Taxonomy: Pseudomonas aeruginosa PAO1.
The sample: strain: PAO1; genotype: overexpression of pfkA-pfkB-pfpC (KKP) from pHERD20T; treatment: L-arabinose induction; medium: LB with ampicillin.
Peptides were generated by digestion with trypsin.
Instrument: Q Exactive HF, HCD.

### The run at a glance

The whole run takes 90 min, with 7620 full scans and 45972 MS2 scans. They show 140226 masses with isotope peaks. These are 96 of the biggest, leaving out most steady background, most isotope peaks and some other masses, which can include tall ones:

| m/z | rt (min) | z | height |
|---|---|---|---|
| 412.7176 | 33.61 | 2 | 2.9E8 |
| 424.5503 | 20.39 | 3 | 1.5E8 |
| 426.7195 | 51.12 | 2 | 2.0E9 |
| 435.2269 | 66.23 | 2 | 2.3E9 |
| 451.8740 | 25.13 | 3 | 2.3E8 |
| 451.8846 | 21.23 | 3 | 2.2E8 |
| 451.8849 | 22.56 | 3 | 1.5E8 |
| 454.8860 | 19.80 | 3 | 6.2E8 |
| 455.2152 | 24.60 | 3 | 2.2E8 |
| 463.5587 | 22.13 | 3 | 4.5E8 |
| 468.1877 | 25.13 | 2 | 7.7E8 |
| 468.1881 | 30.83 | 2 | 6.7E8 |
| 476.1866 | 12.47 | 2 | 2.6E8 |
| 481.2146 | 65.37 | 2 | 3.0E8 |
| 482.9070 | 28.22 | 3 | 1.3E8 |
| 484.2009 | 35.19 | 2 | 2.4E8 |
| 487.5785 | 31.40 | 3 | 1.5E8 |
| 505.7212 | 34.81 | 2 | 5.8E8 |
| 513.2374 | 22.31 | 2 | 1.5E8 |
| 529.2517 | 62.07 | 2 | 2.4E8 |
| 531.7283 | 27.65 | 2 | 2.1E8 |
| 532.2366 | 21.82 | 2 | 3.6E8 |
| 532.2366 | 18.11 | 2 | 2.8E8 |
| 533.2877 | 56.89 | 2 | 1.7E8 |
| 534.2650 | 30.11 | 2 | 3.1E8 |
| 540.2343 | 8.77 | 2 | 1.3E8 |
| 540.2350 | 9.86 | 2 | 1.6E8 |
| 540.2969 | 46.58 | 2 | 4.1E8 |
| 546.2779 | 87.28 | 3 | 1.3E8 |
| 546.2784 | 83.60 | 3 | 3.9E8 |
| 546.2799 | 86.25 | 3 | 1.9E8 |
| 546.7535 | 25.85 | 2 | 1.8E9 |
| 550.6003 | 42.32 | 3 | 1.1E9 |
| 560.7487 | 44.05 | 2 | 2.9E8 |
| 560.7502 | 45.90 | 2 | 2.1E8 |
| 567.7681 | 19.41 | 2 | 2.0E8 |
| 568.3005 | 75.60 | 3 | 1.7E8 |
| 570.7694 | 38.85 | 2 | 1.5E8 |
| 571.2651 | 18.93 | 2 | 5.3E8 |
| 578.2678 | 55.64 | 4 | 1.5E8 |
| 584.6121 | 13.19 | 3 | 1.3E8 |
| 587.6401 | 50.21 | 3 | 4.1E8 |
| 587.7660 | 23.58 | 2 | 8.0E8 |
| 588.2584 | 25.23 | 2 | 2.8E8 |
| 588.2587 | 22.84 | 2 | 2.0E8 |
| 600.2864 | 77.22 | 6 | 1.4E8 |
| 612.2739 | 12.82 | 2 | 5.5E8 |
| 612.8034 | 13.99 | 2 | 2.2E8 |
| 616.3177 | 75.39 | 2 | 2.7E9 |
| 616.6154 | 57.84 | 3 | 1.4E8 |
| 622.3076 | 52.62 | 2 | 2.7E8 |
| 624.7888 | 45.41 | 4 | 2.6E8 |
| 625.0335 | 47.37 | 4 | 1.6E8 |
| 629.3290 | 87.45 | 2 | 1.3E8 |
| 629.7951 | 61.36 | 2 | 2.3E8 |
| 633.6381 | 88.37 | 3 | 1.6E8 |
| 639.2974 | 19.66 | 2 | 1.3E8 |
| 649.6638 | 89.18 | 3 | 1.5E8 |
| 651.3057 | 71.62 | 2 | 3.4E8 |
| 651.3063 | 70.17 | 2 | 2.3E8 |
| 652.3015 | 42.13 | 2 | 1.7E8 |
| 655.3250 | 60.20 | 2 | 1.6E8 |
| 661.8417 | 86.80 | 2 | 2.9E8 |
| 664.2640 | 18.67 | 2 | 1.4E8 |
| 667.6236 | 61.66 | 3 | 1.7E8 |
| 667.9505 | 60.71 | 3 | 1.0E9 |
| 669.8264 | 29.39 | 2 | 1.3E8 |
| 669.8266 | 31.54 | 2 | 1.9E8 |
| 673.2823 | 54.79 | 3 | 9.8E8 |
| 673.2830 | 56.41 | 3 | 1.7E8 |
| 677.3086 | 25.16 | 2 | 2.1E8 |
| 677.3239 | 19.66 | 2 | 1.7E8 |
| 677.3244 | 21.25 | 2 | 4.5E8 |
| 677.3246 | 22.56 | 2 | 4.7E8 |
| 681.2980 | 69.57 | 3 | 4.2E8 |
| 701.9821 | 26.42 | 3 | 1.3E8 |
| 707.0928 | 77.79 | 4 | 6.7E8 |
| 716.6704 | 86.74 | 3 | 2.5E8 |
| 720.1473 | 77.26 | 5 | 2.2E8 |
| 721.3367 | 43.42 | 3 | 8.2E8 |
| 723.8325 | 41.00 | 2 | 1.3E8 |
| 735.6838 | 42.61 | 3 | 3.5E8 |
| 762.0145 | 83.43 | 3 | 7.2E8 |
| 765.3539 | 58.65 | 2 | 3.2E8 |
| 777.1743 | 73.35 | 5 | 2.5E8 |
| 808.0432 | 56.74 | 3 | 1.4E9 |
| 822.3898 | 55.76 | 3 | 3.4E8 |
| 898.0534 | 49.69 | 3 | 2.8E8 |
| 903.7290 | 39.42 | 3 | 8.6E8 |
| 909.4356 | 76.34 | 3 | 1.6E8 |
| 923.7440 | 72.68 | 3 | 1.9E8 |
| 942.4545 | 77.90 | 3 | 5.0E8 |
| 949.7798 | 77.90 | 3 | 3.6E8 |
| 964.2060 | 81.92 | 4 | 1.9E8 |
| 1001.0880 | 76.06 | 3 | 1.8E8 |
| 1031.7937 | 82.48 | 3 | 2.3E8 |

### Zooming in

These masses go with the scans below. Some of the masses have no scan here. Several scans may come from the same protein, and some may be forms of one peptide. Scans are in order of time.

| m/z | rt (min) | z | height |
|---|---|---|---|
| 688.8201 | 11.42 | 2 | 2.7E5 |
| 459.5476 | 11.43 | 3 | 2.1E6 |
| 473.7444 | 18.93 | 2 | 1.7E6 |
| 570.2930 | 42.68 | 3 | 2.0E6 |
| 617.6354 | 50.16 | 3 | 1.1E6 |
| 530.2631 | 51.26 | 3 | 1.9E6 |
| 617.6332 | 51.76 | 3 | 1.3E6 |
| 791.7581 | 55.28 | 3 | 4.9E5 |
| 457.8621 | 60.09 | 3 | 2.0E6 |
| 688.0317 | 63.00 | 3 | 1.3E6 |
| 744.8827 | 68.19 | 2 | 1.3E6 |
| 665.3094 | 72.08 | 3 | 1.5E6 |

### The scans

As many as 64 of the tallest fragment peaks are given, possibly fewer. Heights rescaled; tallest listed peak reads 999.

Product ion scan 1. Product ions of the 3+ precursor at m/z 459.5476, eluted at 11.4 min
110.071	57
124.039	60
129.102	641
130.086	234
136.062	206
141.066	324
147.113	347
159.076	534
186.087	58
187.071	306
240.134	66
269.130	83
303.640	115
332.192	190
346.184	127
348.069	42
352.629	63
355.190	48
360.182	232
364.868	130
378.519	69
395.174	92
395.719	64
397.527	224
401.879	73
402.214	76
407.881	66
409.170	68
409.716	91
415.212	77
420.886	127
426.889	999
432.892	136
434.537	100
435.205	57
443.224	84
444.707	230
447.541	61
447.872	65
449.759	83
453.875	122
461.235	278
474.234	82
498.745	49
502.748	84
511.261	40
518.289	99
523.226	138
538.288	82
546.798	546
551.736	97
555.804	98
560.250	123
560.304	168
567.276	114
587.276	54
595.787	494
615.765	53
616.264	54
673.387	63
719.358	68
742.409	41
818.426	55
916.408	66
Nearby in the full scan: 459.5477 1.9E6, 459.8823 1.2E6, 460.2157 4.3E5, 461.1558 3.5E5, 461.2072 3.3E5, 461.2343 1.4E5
Peak identities: {"y1": 147.113, "y3": 332.192, "y4": 461.235, "y5": 560.304, "y6": 673.387, "y8²⁺": 498.745, "y9²⁺": 567.276, "y9³⁺": 378.519, "y10²⁺": 595.787, "y10³⁺": 397.527, "b2": 187.071, "b5²⁺": 269.130, "b6²⁺": 352.629, "b7²⁺": 409.170, "b8": 916.408, "b9²⁺": 523.226, "b10²⁺": 551.736, "b11²⁺": 615.765, "y1-H2O": 129.102, "y1-NH3": 130.086, "y4-H2O": 443.224, "y7-H3PO4": 742.409, "y8-H3PO4²⁺": 449.759, "y9-H3PO4²⁺": 518.289, "y10-H3PO4²⁺": 546.798, "y10-NH3²⁺": 587.276, "b6-H3PO4²⁺": 303.640, "b7-H3PO4": 719.358, "b7-H3PO4²⁺": 360.182, "b8-H3PO4": 818.426, "b8-H3PO4²⁺": 409.716, "b9-H3PO4²⁺": 474.234, "b10-H3PO4²⁺": 502.748, "a2": 159.076, "prec-H3PO4³⁺": 426.889, "prec-NH3³⁺": 453.875, "internal-GQ": 186.087, "H immonium": 110.071, "b11²⁺ iso1": 616.264}
Peptide call: GEGHRS[+79.9663]LVEGQK
Est. probability: 0.99
Competing matches: none close
Source protein: Probable cold-shock protein (PA1159, Q9I4H8)

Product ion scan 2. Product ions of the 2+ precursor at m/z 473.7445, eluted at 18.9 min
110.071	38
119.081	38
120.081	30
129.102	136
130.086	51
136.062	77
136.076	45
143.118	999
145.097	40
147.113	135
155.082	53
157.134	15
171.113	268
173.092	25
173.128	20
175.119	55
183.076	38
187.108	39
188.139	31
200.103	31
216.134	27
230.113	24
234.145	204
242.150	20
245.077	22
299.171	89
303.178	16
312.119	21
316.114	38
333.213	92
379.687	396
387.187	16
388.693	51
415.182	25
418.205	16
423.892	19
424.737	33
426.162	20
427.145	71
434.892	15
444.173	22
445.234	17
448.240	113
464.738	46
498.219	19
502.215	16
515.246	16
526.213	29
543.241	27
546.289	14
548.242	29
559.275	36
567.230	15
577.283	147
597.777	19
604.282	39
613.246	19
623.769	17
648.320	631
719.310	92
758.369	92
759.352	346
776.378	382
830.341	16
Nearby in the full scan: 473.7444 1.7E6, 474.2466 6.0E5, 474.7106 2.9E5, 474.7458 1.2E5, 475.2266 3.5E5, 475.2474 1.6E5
Peak identities: {"y1": 147.113, "y2": 234.145, "y3": 333.213, "y4": 448.240, "y5": 577.283, "y6": 648.320, "y7": 776.378, "y7²⁺": 388.693, "y8²⁺": 445.234, "b2": 171.113, "b3": 299.171, "y1-H2O": 129.102, "y1-NH3": 130.086, "y2-H2O": 216.134, "y5-H2O": 559.275, "y7-H2O": 758.369, "y7-NH3": 759.352, "y7-H2O²⁺": 379.687, "a2": 143.118, "prec-H2O²⁺": 464.738, "internal-VS": 187.108, "internal-QA": 200.103, "internal-LQ": 242.150, "internal-ED": 245.077, "internal-AED": 316.114, "internal-AEDV": 415.182, "internal-QAED": 444.173}
Peptide call: GLQAEDVSK
Est. probability: 0.99
Competing matches: none close
Source protein: Probable cold-shock protein (PA1159, Q9I4H8)

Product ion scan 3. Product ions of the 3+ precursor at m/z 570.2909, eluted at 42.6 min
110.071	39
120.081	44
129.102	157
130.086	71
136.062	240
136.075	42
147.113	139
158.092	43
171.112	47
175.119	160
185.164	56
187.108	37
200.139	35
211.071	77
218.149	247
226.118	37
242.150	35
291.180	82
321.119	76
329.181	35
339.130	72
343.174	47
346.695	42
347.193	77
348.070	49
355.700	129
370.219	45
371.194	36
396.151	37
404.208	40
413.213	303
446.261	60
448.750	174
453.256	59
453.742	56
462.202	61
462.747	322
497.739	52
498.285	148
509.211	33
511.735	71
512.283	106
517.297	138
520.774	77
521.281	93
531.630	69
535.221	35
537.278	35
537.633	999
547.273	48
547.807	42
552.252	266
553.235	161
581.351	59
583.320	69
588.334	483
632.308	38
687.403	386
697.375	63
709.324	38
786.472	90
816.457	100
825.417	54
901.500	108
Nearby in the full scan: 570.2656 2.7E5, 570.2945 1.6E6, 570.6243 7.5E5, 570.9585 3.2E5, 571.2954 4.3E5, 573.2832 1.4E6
Peak identities: {"y1": 147.113, "y2": 218.149, "y3": 347.193, "y4": 446.261, "y5": 517.297, "y6": 588.334, "y7": 687.403, "y8": 786.472, "y9": 901.500, "b4": 370.219, "b8²⁺": 462.202, "b9²⁺": 511.735, "b12²⁺": 632.308, "y1-H2O": 129.102, "y1-NH3": 130.086, "y2-H2O": 200.139, "y3-H2O": 329.181, "b5-H3PO4": 453.256, "b6-H3PO4": 581.351, "b6-H3PO4²⁺": 291.180, "b7-H3PO4²⁺": 355.700, "b8-H3PO4": 825.417, "b8-H3PO4²⁺": 413.213, "b9-H3PO4²⁺": 462.747, "b10-H3PO4²⁺": 512.283, "b12-H3PO4²⁺": 583.320, "b14-H3PO4²⁺": 697.375, "prec-H3PO4³⁺": 537.633, "internal-VA": 171.112, "internal-VAA": 242.150, "internal-AAVE": 371.194}
Peptide call: GGRVT[+79.9663]KEDVVAAVEAK
Est. probability: 0.99
Competing matches: none close
Source protein: Dihydrolipoyllysine-residue succinyltransferase component of 2-oxoglutarate dehydrogenase complex (sucB, Q9I3D2)

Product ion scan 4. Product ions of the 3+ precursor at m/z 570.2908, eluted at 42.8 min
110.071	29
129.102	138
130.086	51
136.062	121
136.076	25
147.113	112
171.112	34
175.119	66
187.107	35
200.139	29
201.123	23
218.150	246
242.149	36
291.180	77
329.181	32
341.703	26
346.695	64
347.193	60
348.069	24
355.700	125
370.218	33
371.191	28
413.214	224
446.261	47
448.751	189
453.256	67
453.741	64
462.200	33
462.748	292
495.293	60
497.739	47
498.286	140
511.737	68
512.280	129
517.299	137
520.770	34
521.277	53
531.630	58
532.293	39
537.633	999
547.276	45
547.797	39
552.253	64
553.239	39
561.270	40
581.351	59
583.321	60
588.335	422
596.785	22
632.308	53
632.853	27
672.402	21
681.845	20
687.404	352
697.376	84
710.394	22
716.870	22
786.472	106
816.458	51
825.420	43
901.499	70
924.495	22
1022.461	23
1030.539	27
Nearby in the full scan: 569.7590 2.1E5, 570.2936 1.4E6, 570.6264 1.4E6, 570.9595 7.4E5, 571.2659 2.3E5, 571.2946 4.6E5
Same precursor as scan 3 and at about the same time. The peaks in common include that scan's y2, y3, y4, y5, y6, y7, y8 and y9.
Peak identities: {"y1": 147.113, "y2": 218.150, "y3": 347.193, "y4": 446.261, "y5": 517.299, "y6": 588.335, "y7": 687.404, "y8": 786.472, "y9": 901.499, "y10": 1030.539, "b4": 370.218, "b8²⁺": 462.200, "b9": 1022.461, "b9²⁺": 511.737, "b10²⁺": 561.270, "b11²⁺": 596.785, "b12²⁺": 632.308, "b13²⁺": 681.845, "y1-H2O": 129.102, "y1-NH3": 130.086, "y2-H2O": 200.139, "y2-NH3": 201.123, "y3-H2O": 329.181, "b5-H3PO4": 453.256, "b6-H3PO4": 581.351, "b6-H3PO4²⁺": 291.180, "b7-H3PO4": 710.394, "b7-H3PO4²⁺": 355.700, "b8-H3PO4": 825.420, "b8-H3PO4²⁺": 413.214, "b9-H3PO4": 924.495, "b9-H3PO4²⁺": 462.748, "b10-H3PO4²⁺": 512.280, "b11-H3PO4²⁺": 547.797, "b12-H3PO4²⁺": 583.321, "b13-H3PO4²⁺": 632.853, "b14-H3PO4²⁺": 697.376, "prec-H3PO4³⁺": 537.633, "internal-VA": 171.112, "internal-VAA": 242.149, "internal-AAVE": 371.191}
Peptide call: GGRVT[+79.9663]KEDVVAAVEAK
Est. probability: 0.99
Competing matches: none close
Source protein: Dihydrolipoyllysine-residue succinyltransferase component of 2-oxoglutarate dehydrogenase complex (sucB, Q9I3D2)

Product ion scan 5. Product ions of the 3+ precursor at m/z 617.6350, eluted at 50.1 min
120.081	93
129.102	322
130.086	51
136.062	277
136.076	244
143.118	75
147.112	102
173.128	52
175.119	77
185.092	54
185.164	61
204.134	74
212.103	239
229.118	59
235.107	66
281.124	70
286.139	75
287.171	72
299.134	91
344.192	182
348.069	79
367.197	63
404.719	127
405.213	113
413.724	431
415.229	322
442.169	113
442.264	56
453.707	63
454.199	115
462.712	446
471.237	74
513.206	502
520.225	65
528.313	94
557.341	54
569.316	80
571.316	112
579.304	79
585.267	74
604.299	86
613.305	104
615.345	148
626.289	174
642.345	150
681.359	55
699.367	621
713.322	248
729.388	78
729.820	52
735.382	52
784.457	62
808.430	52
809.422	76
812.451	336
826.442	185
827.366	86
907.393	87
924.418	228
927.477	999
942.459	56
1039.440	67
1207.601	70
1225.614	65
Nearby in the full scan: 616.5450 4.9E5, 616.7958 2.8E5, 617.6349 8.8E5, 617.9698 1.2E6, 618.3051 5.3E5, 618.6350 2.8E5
Peak identities: {"y1": 147.112, "y2": 204.134, "y4": 442.169, "y5": 513.206, "y6": 626.289, "y7": 713.322, "y8": 827.366, "y9": 924.418, "y9²⁺": 462.712, "y10": 1039.440, "y10²⁺": 520.225, "b4": 442.264, "b6": 642.345, "b7": 699.367, "b8": 812.451, "b9": 927.477, "b12": 1225.614, "b12²⁺": 613.305, "y1-H2O": 129.102, "y1-NH3": 130.086, "y3-H3PO4": 287.171, "y4-H3PO4": 344.192, "y5-H3PO4": 415.229, "y6-H3PO4": 528.313, "y7-H3PO4": 615.345, "y8-H3PO4": 729.388, "y9-H3PO4": 826.442, "y9-NH3": 907.393, "y9-H3PO4²⁺": 413.724, "y9-H2O²⁺": 453.707, "y9-NH3²⁺": 454.199, "y10-H3PO4²⁺": 471.237, "b7-H2O": 681.359, "b12-H2O": 1207.601, "b12-H2O²⁺": 604.299, "a8": 784.457, "internal-PN": 212.103, "internal-ID": 229.118, "internal-PNS-H2O": 281.124, "internal-GID": 286.139, "internal-PNS": 299.134}
Peptide call: KLAEEAGIDPNSIAGT[+79.9663]GK
Est. probability: 0.99
Competing matches: none close
Source protein: Dihydrolipoyllysine-residue succinyltransferase component of 2-oxoglutarate dehydrogenase complex (sucB, Q9I3D2)

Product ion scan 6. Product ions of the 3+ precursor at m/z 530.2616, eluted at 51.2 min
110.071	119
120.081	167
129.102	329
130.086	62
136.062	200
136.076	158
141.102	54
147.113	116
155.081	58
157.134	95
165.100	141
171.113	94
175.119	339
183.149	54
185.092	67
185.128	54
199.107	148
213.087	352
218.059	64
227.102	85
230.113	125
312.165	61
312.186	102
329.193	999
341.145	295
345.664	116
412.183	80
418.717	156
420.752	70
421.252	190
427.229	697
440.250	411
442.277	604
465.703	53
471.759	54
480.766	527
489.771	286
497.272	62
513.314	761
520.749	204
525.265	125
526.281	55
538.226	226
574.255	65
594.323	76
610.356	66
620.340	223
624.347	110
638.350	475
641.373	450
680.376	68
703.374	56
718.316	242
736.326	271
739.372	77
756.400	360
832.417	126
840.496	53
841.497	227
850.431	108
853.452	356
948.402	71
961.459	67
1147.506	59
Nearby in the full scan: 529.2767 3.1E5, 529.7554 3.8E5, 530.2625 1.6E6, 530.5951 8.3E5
Peak identities: {"y1": 175.119, "y3": 329.193, "y3²⁺": 165.100, "y4": 442.277, "y5": 513.314, "y6": 641.373, "y7": 756.400, "y8": 853.452, "y8²⁺": 427.229, "y10²⁺": 526.281, "b4": 538.226, "b6": 736.326, "b8": 948.402, "b10": 1147.506, "b10²⁺": 574.255, "y3-NH3": 312.165, "y6-NH3": 624.347, "y7-NH3": 739.372, "y8-NH3²⁺": 418.717, "b4-H3PO4": 440.250, "b6-H3PO4": 638.350, "b6-H2O": 718.316, "b8-H3PO4": 850.431, "b8-H2O²⁺": 465.703, "b10-H3PO4²⁺": 525.265, "internal-PG": 155.081, "internal-AL-CO": 157.134, "internal-PT-CO": 171.113, "internal-PD-CO": 185.092, "internal-AL": 185.128, "internal-PT": 199.107, "internal-PD": 213.087, "internal-PDQ": 341.145, "internal-PDQA": 412.183}
Peptide call: KS[+79.9663]ELPTPDQALPGR
Est. probability: 0.99
Competing matches: none close
Source protein: Peptide methionine sulfoxide reductase MsrA (msrA, Q9HUF1)

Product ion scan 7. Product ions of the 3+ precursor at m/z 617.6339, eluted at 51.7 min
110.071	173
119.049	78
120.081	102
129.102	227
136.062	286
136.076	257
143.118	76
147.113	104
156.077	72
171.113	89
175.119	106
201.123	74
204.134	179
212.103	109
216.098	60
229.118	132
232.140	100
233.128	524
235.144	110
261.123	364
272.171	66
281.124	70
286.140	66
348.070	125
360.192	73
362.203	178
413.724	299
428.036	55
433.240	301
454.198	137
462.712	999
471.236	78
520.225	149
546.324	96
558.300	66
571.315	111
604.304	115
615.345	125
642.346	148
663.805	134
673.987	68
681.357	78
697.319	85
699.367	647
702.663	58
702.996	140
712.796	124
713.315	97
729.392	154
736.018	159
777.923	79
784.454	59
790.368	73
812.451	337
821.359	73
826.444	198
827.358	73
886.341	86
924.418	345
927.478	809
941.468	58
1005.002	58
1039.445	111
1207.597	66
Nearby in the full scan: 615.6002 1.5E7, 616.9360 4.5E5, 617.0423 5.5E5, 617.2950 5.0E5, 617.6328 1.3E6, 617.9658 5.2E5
The same precursor as scan 5, but 2 min later. A modification may sit on another residue here, which would move the fragments between the two sites. Recurring here: that scan's b9, y1, y2, y8, y9, y9²⁺, y10 and y10²⁺.
Peak identities: {"y1": 147.113, "y2": 204.134, "y4": 362.203, "y5": 433.240, "y6": 546.324, "y8": 827.358, "y9": 924.418, "y9²⁺": 462.712, "y10": 1039.445, "y10²⁺": 520.225, "b6": 642.346, "b7": 699.367, "b8": 812.451, "b9": 927.478, "y1-H2O": 129.102, "y7-H3PO4": 615.345, "y8-H3PO4": 729.392, "y9-H3PO4": 826.444, "y9-H3PO4²⁺": 413.724, "y9-NH3²⁺": 454.198, "y10-H3PO4": 941.468, "y10-H3PO4²⁺": 471.236, "b7-H2O": 681.357, "b12-H3PO4": 1207.597, "b12-H3PO4²⁺": 604.304, "a8": 784.454, "internal-GI-CO": 143.118, "internal-GI": 171.113, "internal-ID-CO": 201.123, "internal-PN": 212.103, "internal-GTG": 216.098, "internal-ID": 229.118, "internal-GID": 286.140}
Peptide call: KLAEEAGIDPNS[+79.9663]IAGTGK
Est. probability: 0.99
Competing matches: none close
Source protein: Dihydrolipoyllysine-residue succinyltransferase component of 2-oxoglutarate dehydrogenase complex (sucB, Q9I3D2)

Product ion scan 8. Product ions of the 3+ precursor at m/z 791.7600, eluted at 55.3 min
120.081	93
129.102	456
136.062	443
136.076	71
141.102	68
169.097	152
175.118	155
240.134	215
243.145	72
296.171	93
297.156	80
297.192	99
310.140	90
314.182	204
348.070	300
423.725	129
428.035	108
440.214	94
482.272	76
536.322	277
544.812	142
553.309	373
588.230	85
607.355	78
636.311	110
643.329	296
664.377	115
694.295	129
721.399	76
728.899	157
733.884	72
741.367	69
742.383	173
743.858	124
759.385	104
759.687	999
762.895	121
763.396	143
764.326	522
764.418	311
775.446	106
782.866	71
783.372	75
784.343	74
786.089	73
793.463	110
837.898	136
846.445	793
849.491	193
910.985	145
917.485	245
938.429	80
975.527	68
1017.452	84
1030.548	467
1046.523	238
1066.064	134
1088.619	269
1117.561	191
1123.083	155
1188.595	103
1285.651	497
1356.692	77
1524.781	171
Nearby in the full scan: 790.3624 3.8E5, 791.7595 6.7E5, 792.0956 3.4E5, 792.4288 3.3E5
Peak identities: {"y1": 175.118, "y6": 636.311, "y8": 846.445, "y8²⁺": 423.725, "y9": 917.485, "y10": 1046.523, "y11": 1117.561, "y12": 1188.595, "y13": 1285.651, "y13²⁺": 643.329, "y14": 1356.692, "y16": 1524.781, "y16²⁺": 762.895, "y19²⁺": 910.985, "y22²⁺": 1030.548, "y23²⁺": 1066.064, "y24²⁺": 1123.083, "b2": 243.145, "b3": 314.182, "b5": 482.272, "b6": 553.309, "b8": 721.399, "b9": 849.491, "b12": 1088.619, "b12²⁺": 544.812, "b15²⁺": 664.377, "b16²⁺": 728.899, "b17²⁺": 764.418, "b3-H2O": 296.171, "b3-NH3": 297.156, "prec-NH3³⁺": 786.089, "internal-AP-CO": 141.102, "internal-AP": 169.097, "internal-APA": 240.134, "internal-PAK": 297.192, "internal-PAAEA": 440.214, "internal-PAAPAK": 536.322, "F immonium": 120.081, "y16²⁺ iso1": 763.396}
Peptide call: KNAPAAPAKPAAPAAEAPIFAAGDR
Est. probability: 0.99
Competing matches: none close
Source protein: Dihydrolipoyllysine-residue succinyltransferase component of 2-oxoglutarate dehydrogenase complex (sucB, Q9I3D2)

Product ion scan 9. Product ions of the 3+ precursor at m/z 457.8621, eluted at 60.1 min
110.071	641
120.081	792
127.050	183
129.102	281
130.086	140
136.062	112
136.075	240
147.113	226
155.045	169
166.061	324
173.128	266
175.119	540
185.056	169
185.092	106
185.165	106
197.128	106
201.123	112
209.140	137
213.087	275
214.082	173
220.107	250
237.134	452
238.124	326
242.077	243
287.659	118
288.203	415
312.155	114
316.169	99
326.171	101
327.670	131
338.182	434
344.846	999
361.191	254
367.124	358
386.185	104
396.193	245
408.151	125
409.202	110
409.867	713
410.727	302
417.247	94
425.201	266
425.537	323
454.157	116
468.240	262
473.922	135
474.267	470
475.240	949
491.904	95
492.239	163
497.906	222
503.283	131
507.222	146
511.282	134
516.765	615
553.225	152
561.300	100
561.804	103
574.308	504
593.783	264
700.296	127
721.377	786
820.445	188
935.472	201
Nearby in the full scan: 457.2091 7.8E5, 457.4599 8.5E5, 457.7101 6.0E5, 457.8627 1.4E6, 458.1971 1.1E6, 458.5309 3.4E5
Peak identities: {"y1": 175.119, "y2": 338.182, "y3": 475.240, "y3²⁺": 238.124, "y4": 574.308, "y4²⁺": 287.659, "y5": 721.377, "y5²⁺": 361.191, "y6": 820.445, "y6²⁺": 410.727, "y7": 935.472, "y7²⁺": 468.240, "y8²⁺": 516.765, "y8³⁺": 344.846, "b2-H3PO4": 185.056, "b3-H3PO4": 242.077, "b5-H3PO4": 454.157, "b6-H3PO4": 553.225, "b7-H3PO4": 700.296, "prec-H3PO4³⁺": 425.201, "internal-PD-CO": 185.092, "internal-VH-CO": 209.140, "internal-PD": 213.087, "internal-VH": 237.134, "internal-PDV": 312.155, "H immonium": 110.071, "F immonium": 120.081, "Y immonium": 136.075, "prec-H3PO4³⁺ iso1": 425.537}
Peptide call: DS[+79.9663]GPDVFVHYR
Est. probability: 0.99
Competing matches: none close
Source protein: Probable cold-shock protein (PA1159, Q9I4H8)

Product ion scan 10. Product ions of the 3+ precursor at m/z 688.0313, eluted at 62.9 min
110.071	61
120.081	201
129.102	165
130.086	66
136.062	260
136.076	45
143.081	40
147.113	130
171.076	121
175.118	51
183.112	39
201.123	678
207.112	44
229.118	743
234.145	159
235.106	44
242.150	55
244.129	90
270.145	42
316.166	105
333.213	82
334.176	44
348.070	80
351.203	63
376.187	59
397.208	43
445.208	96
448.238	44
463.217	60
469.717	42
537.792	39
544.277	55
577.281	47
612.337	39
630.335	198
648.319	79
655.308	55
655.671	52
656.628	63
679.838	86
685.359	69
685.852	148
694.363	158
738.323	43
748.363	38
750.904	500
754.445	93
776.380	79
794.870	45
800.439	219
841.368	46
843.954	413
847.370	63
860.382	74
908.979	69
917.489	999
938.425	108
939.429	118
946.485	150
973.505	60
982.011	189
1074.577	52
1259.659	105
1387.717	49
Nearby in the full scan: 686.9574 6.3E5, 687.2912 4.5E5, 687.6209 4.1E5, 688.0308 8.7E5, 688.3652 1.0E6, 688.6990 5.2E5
Compared with scan 2, the neutral mass is about 1115.60 Da heavier. The peaks in common include that scan's y1, y2, y3, y4, y5, y6 and y7.
Peak identities: {"y1": 147.113, "y2": 234.145, "y3": 333.213, "y4": 448.238, "y5": 577.281, "y6": 648.319, "y7": 776.380, "y9": 946.485, "y10": 1074.577, "y10²⁺": 537.792, "y12": 1259.659, "y12²⁺": 630.335, "y13": 1387.717, "y13²⁺": 694.363, "y14²⁺": 750.904, "y15²⁺": 800.439, "y16²⁺": 843.954, "y17²⁺": 917.489, "y18²⁺": 982.011, "b2": 229.118, "b3": 376.187, "b4": 463.217, "y1-H2O": 129.102, "y1-NH3": 130.086, "y13-H2O²⁺": 685.359, "y13-NH3²⁺": 685.852, "y17-NH3²⁺": 908.979, "y18-NH3²⁺": 973.505, "b4-H2O": 445.208, "b5-H2O": 544.277, "a2": 201.123, "internal-FS-CO": 207.112, "internal-FS": 235.106, "internal-IQ": 242.150, "internal-FSV-H2O": 316.166, "internal-FSV": 334.176, "F immonium": 120.081}
Peptide call: VEFSVIQGQKGLQAEDVSK
Est. probability: 0.99
Competing matches: none close
Source protein: Probable cold-shock protein (PA1159, Q9I4H8)

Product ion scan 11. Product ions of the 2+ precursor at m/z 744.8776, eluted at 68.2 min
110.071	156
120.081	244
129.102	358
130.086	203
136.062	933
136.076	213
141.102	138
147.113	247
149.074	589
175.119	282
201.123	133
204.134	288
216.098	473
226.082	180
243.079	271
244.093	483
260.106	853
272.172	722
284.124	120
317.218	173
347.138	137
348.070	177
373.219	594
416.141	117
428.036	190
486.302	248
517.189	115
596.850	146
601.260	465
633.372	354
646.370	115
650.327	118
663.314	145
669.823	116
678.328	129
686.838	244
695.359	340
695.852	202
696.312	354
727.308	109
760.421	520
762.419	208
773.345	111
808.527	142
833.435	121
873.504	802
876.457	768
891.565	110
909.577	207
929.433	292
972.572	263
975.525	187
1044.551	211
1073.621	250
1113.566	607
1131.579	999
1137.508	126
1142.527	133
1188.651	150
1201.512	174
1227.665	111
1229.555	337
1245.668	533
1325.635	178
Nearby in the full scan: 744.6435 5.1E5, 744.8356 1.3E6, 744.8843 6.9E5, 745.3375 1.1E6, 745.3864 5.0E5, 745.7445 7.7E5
Peak identities: {"y1": 147.113, "y2": 204.134, "y3": 317.218, "y7": 760.421, "y8": 873.504, "y9": 972.572, "y10": 1073.621, "y11": 1188.651, "y12": 1245.668, "b2": 244.093, "b4": 416.141, "b5": 517.189, "y1-H2O": 129.102, "y1-NH3": 130.086, "y12-H2O": 1227.665, "b2-H2O": 226.082, "a2": 216.098}
Peptide call: NEGDTVLSNELLGK
Est. probability: 0.99
Competing matches: none close
Source protein: Dihydrolipoyllysine-residue succinyltransferase component of 2-oxoglutarate dehydrogenase complex (sucB, Q9I3D2)

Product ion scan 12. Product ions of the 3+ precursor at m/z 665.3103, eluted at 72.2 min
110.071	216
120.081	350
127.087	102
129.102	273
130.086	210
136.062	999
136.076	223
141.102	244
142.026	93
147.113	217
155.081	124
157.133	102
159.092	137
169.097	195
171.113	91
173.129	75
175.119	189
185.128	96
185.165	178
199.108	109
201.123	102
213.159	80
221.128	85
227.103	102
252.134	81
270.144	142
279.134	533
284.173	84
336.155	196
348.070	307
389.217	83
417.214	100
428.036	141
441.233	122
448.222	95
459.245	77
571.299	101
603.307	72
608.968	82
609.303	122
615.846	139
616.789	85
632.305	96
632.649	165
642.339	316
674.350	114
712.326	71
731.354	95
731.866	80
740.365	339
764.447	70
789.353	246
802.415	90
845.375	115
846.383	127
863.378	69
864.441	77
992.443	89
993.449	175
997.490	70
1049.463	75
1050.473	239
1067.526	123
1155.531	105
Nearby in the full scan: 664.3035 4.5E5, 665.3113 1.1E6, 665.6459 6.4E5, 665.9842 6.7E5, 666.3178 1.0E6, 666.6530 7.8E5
Peak identities: {"y1": 147.113, "y2": 284.173, "y4": 571.299, "y5": 642.339, "y14²⁺": 789.353, "b2": 169.097, "b3": 270.144, "b4": 417.214, "y1-H2O": 129.102, "y1-NH3": 130.086, "y8-H3PO4²⁺": 441.233, "y10-H3PO4": 1067.526, "y14-H3PO4²⁺": 740.365, "b3-H2O": 252.134, "b7-H2O": 712.326, "b12-H3PO4": 1155.531, "a2": 141.102, "a4": 389.217, "prec-H3PO4³⁺": 632.649, "H immonium": 110.071, "F immonium": 120.081, "W immonium": 159.092}
Peptide call: APTFPESVADGT[+79.9663]VATWHK
Est. probability: 0.95
Competing matches: none close
Source protein: Dihydrolipoyllysine-residue succinyltransferase component of 2-oxoglutarate dehydrogenase complex (sucB, Q9I3D2)

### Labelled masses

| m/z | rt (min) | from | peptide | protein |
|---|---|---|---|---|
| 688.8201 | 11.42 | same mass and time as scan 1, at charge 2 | GEGHRS[+79.9663]LVEGQK | Probable cold-shock protein (Q9I4H8) |
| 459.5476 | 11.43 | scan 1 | GEGHRS[+79.9663]LVEGQK | Probable cold-shock protein (Q9I4H8) |
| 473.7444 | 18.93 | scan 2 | GLQAEDVSK | Probable cold-shock protein (Q9I4H8) |
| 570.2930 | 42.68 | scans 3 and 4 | GGRVT[+79.9663]KEDVVAAVEAK | sucB |
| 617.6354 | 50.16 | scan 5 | KLAEEAGIDPNSIAGT[+79.9663]GK | sucB |
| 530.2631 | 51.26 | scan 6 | KS[+79.9663]ELPTPDQALPGR | msrA |
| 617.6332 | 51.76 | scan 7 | KLAEEAGIDPNS[+79.9663]IAGTGK | sucB |
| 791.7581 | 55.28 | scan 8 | KNAPAAPAKPAAPAAEAPIFAAGDR | sucB |
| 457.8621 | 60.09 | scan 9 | DS[+79.9663]GPDVFVHYR | Probable cold-shock protein (Q9I4H8) |
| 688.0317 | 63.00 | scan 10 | VEFSVIQGQKGLQAEDVSK | Probable cold-shock protein (Q9I4H8) |
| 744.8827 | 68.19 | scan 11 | NEGDTVLSNELLGK | sucB |
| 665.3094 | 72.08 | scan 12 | APTFPESVADGT[+79.9663]VATWHK | sucB |

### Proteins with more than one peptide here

- Scans 1, 2, 9 and 10: 4 peptides of Probable cold-shock protein (PA1159, Q9I4H8). These scans cover residues 24-34 and 38-68 of its 69 residues.
- Scans 3, 4, 5, 7, 8, 11 and 12: 5 peptides of Dihydrolipoyllysine-residue succinyltransferase component of 2-oxoglutarate dehydrogenase complex (sucB, Q9I3D2). These scans cover residues 7-24, 62-75 and 119-177 of its 409 residues.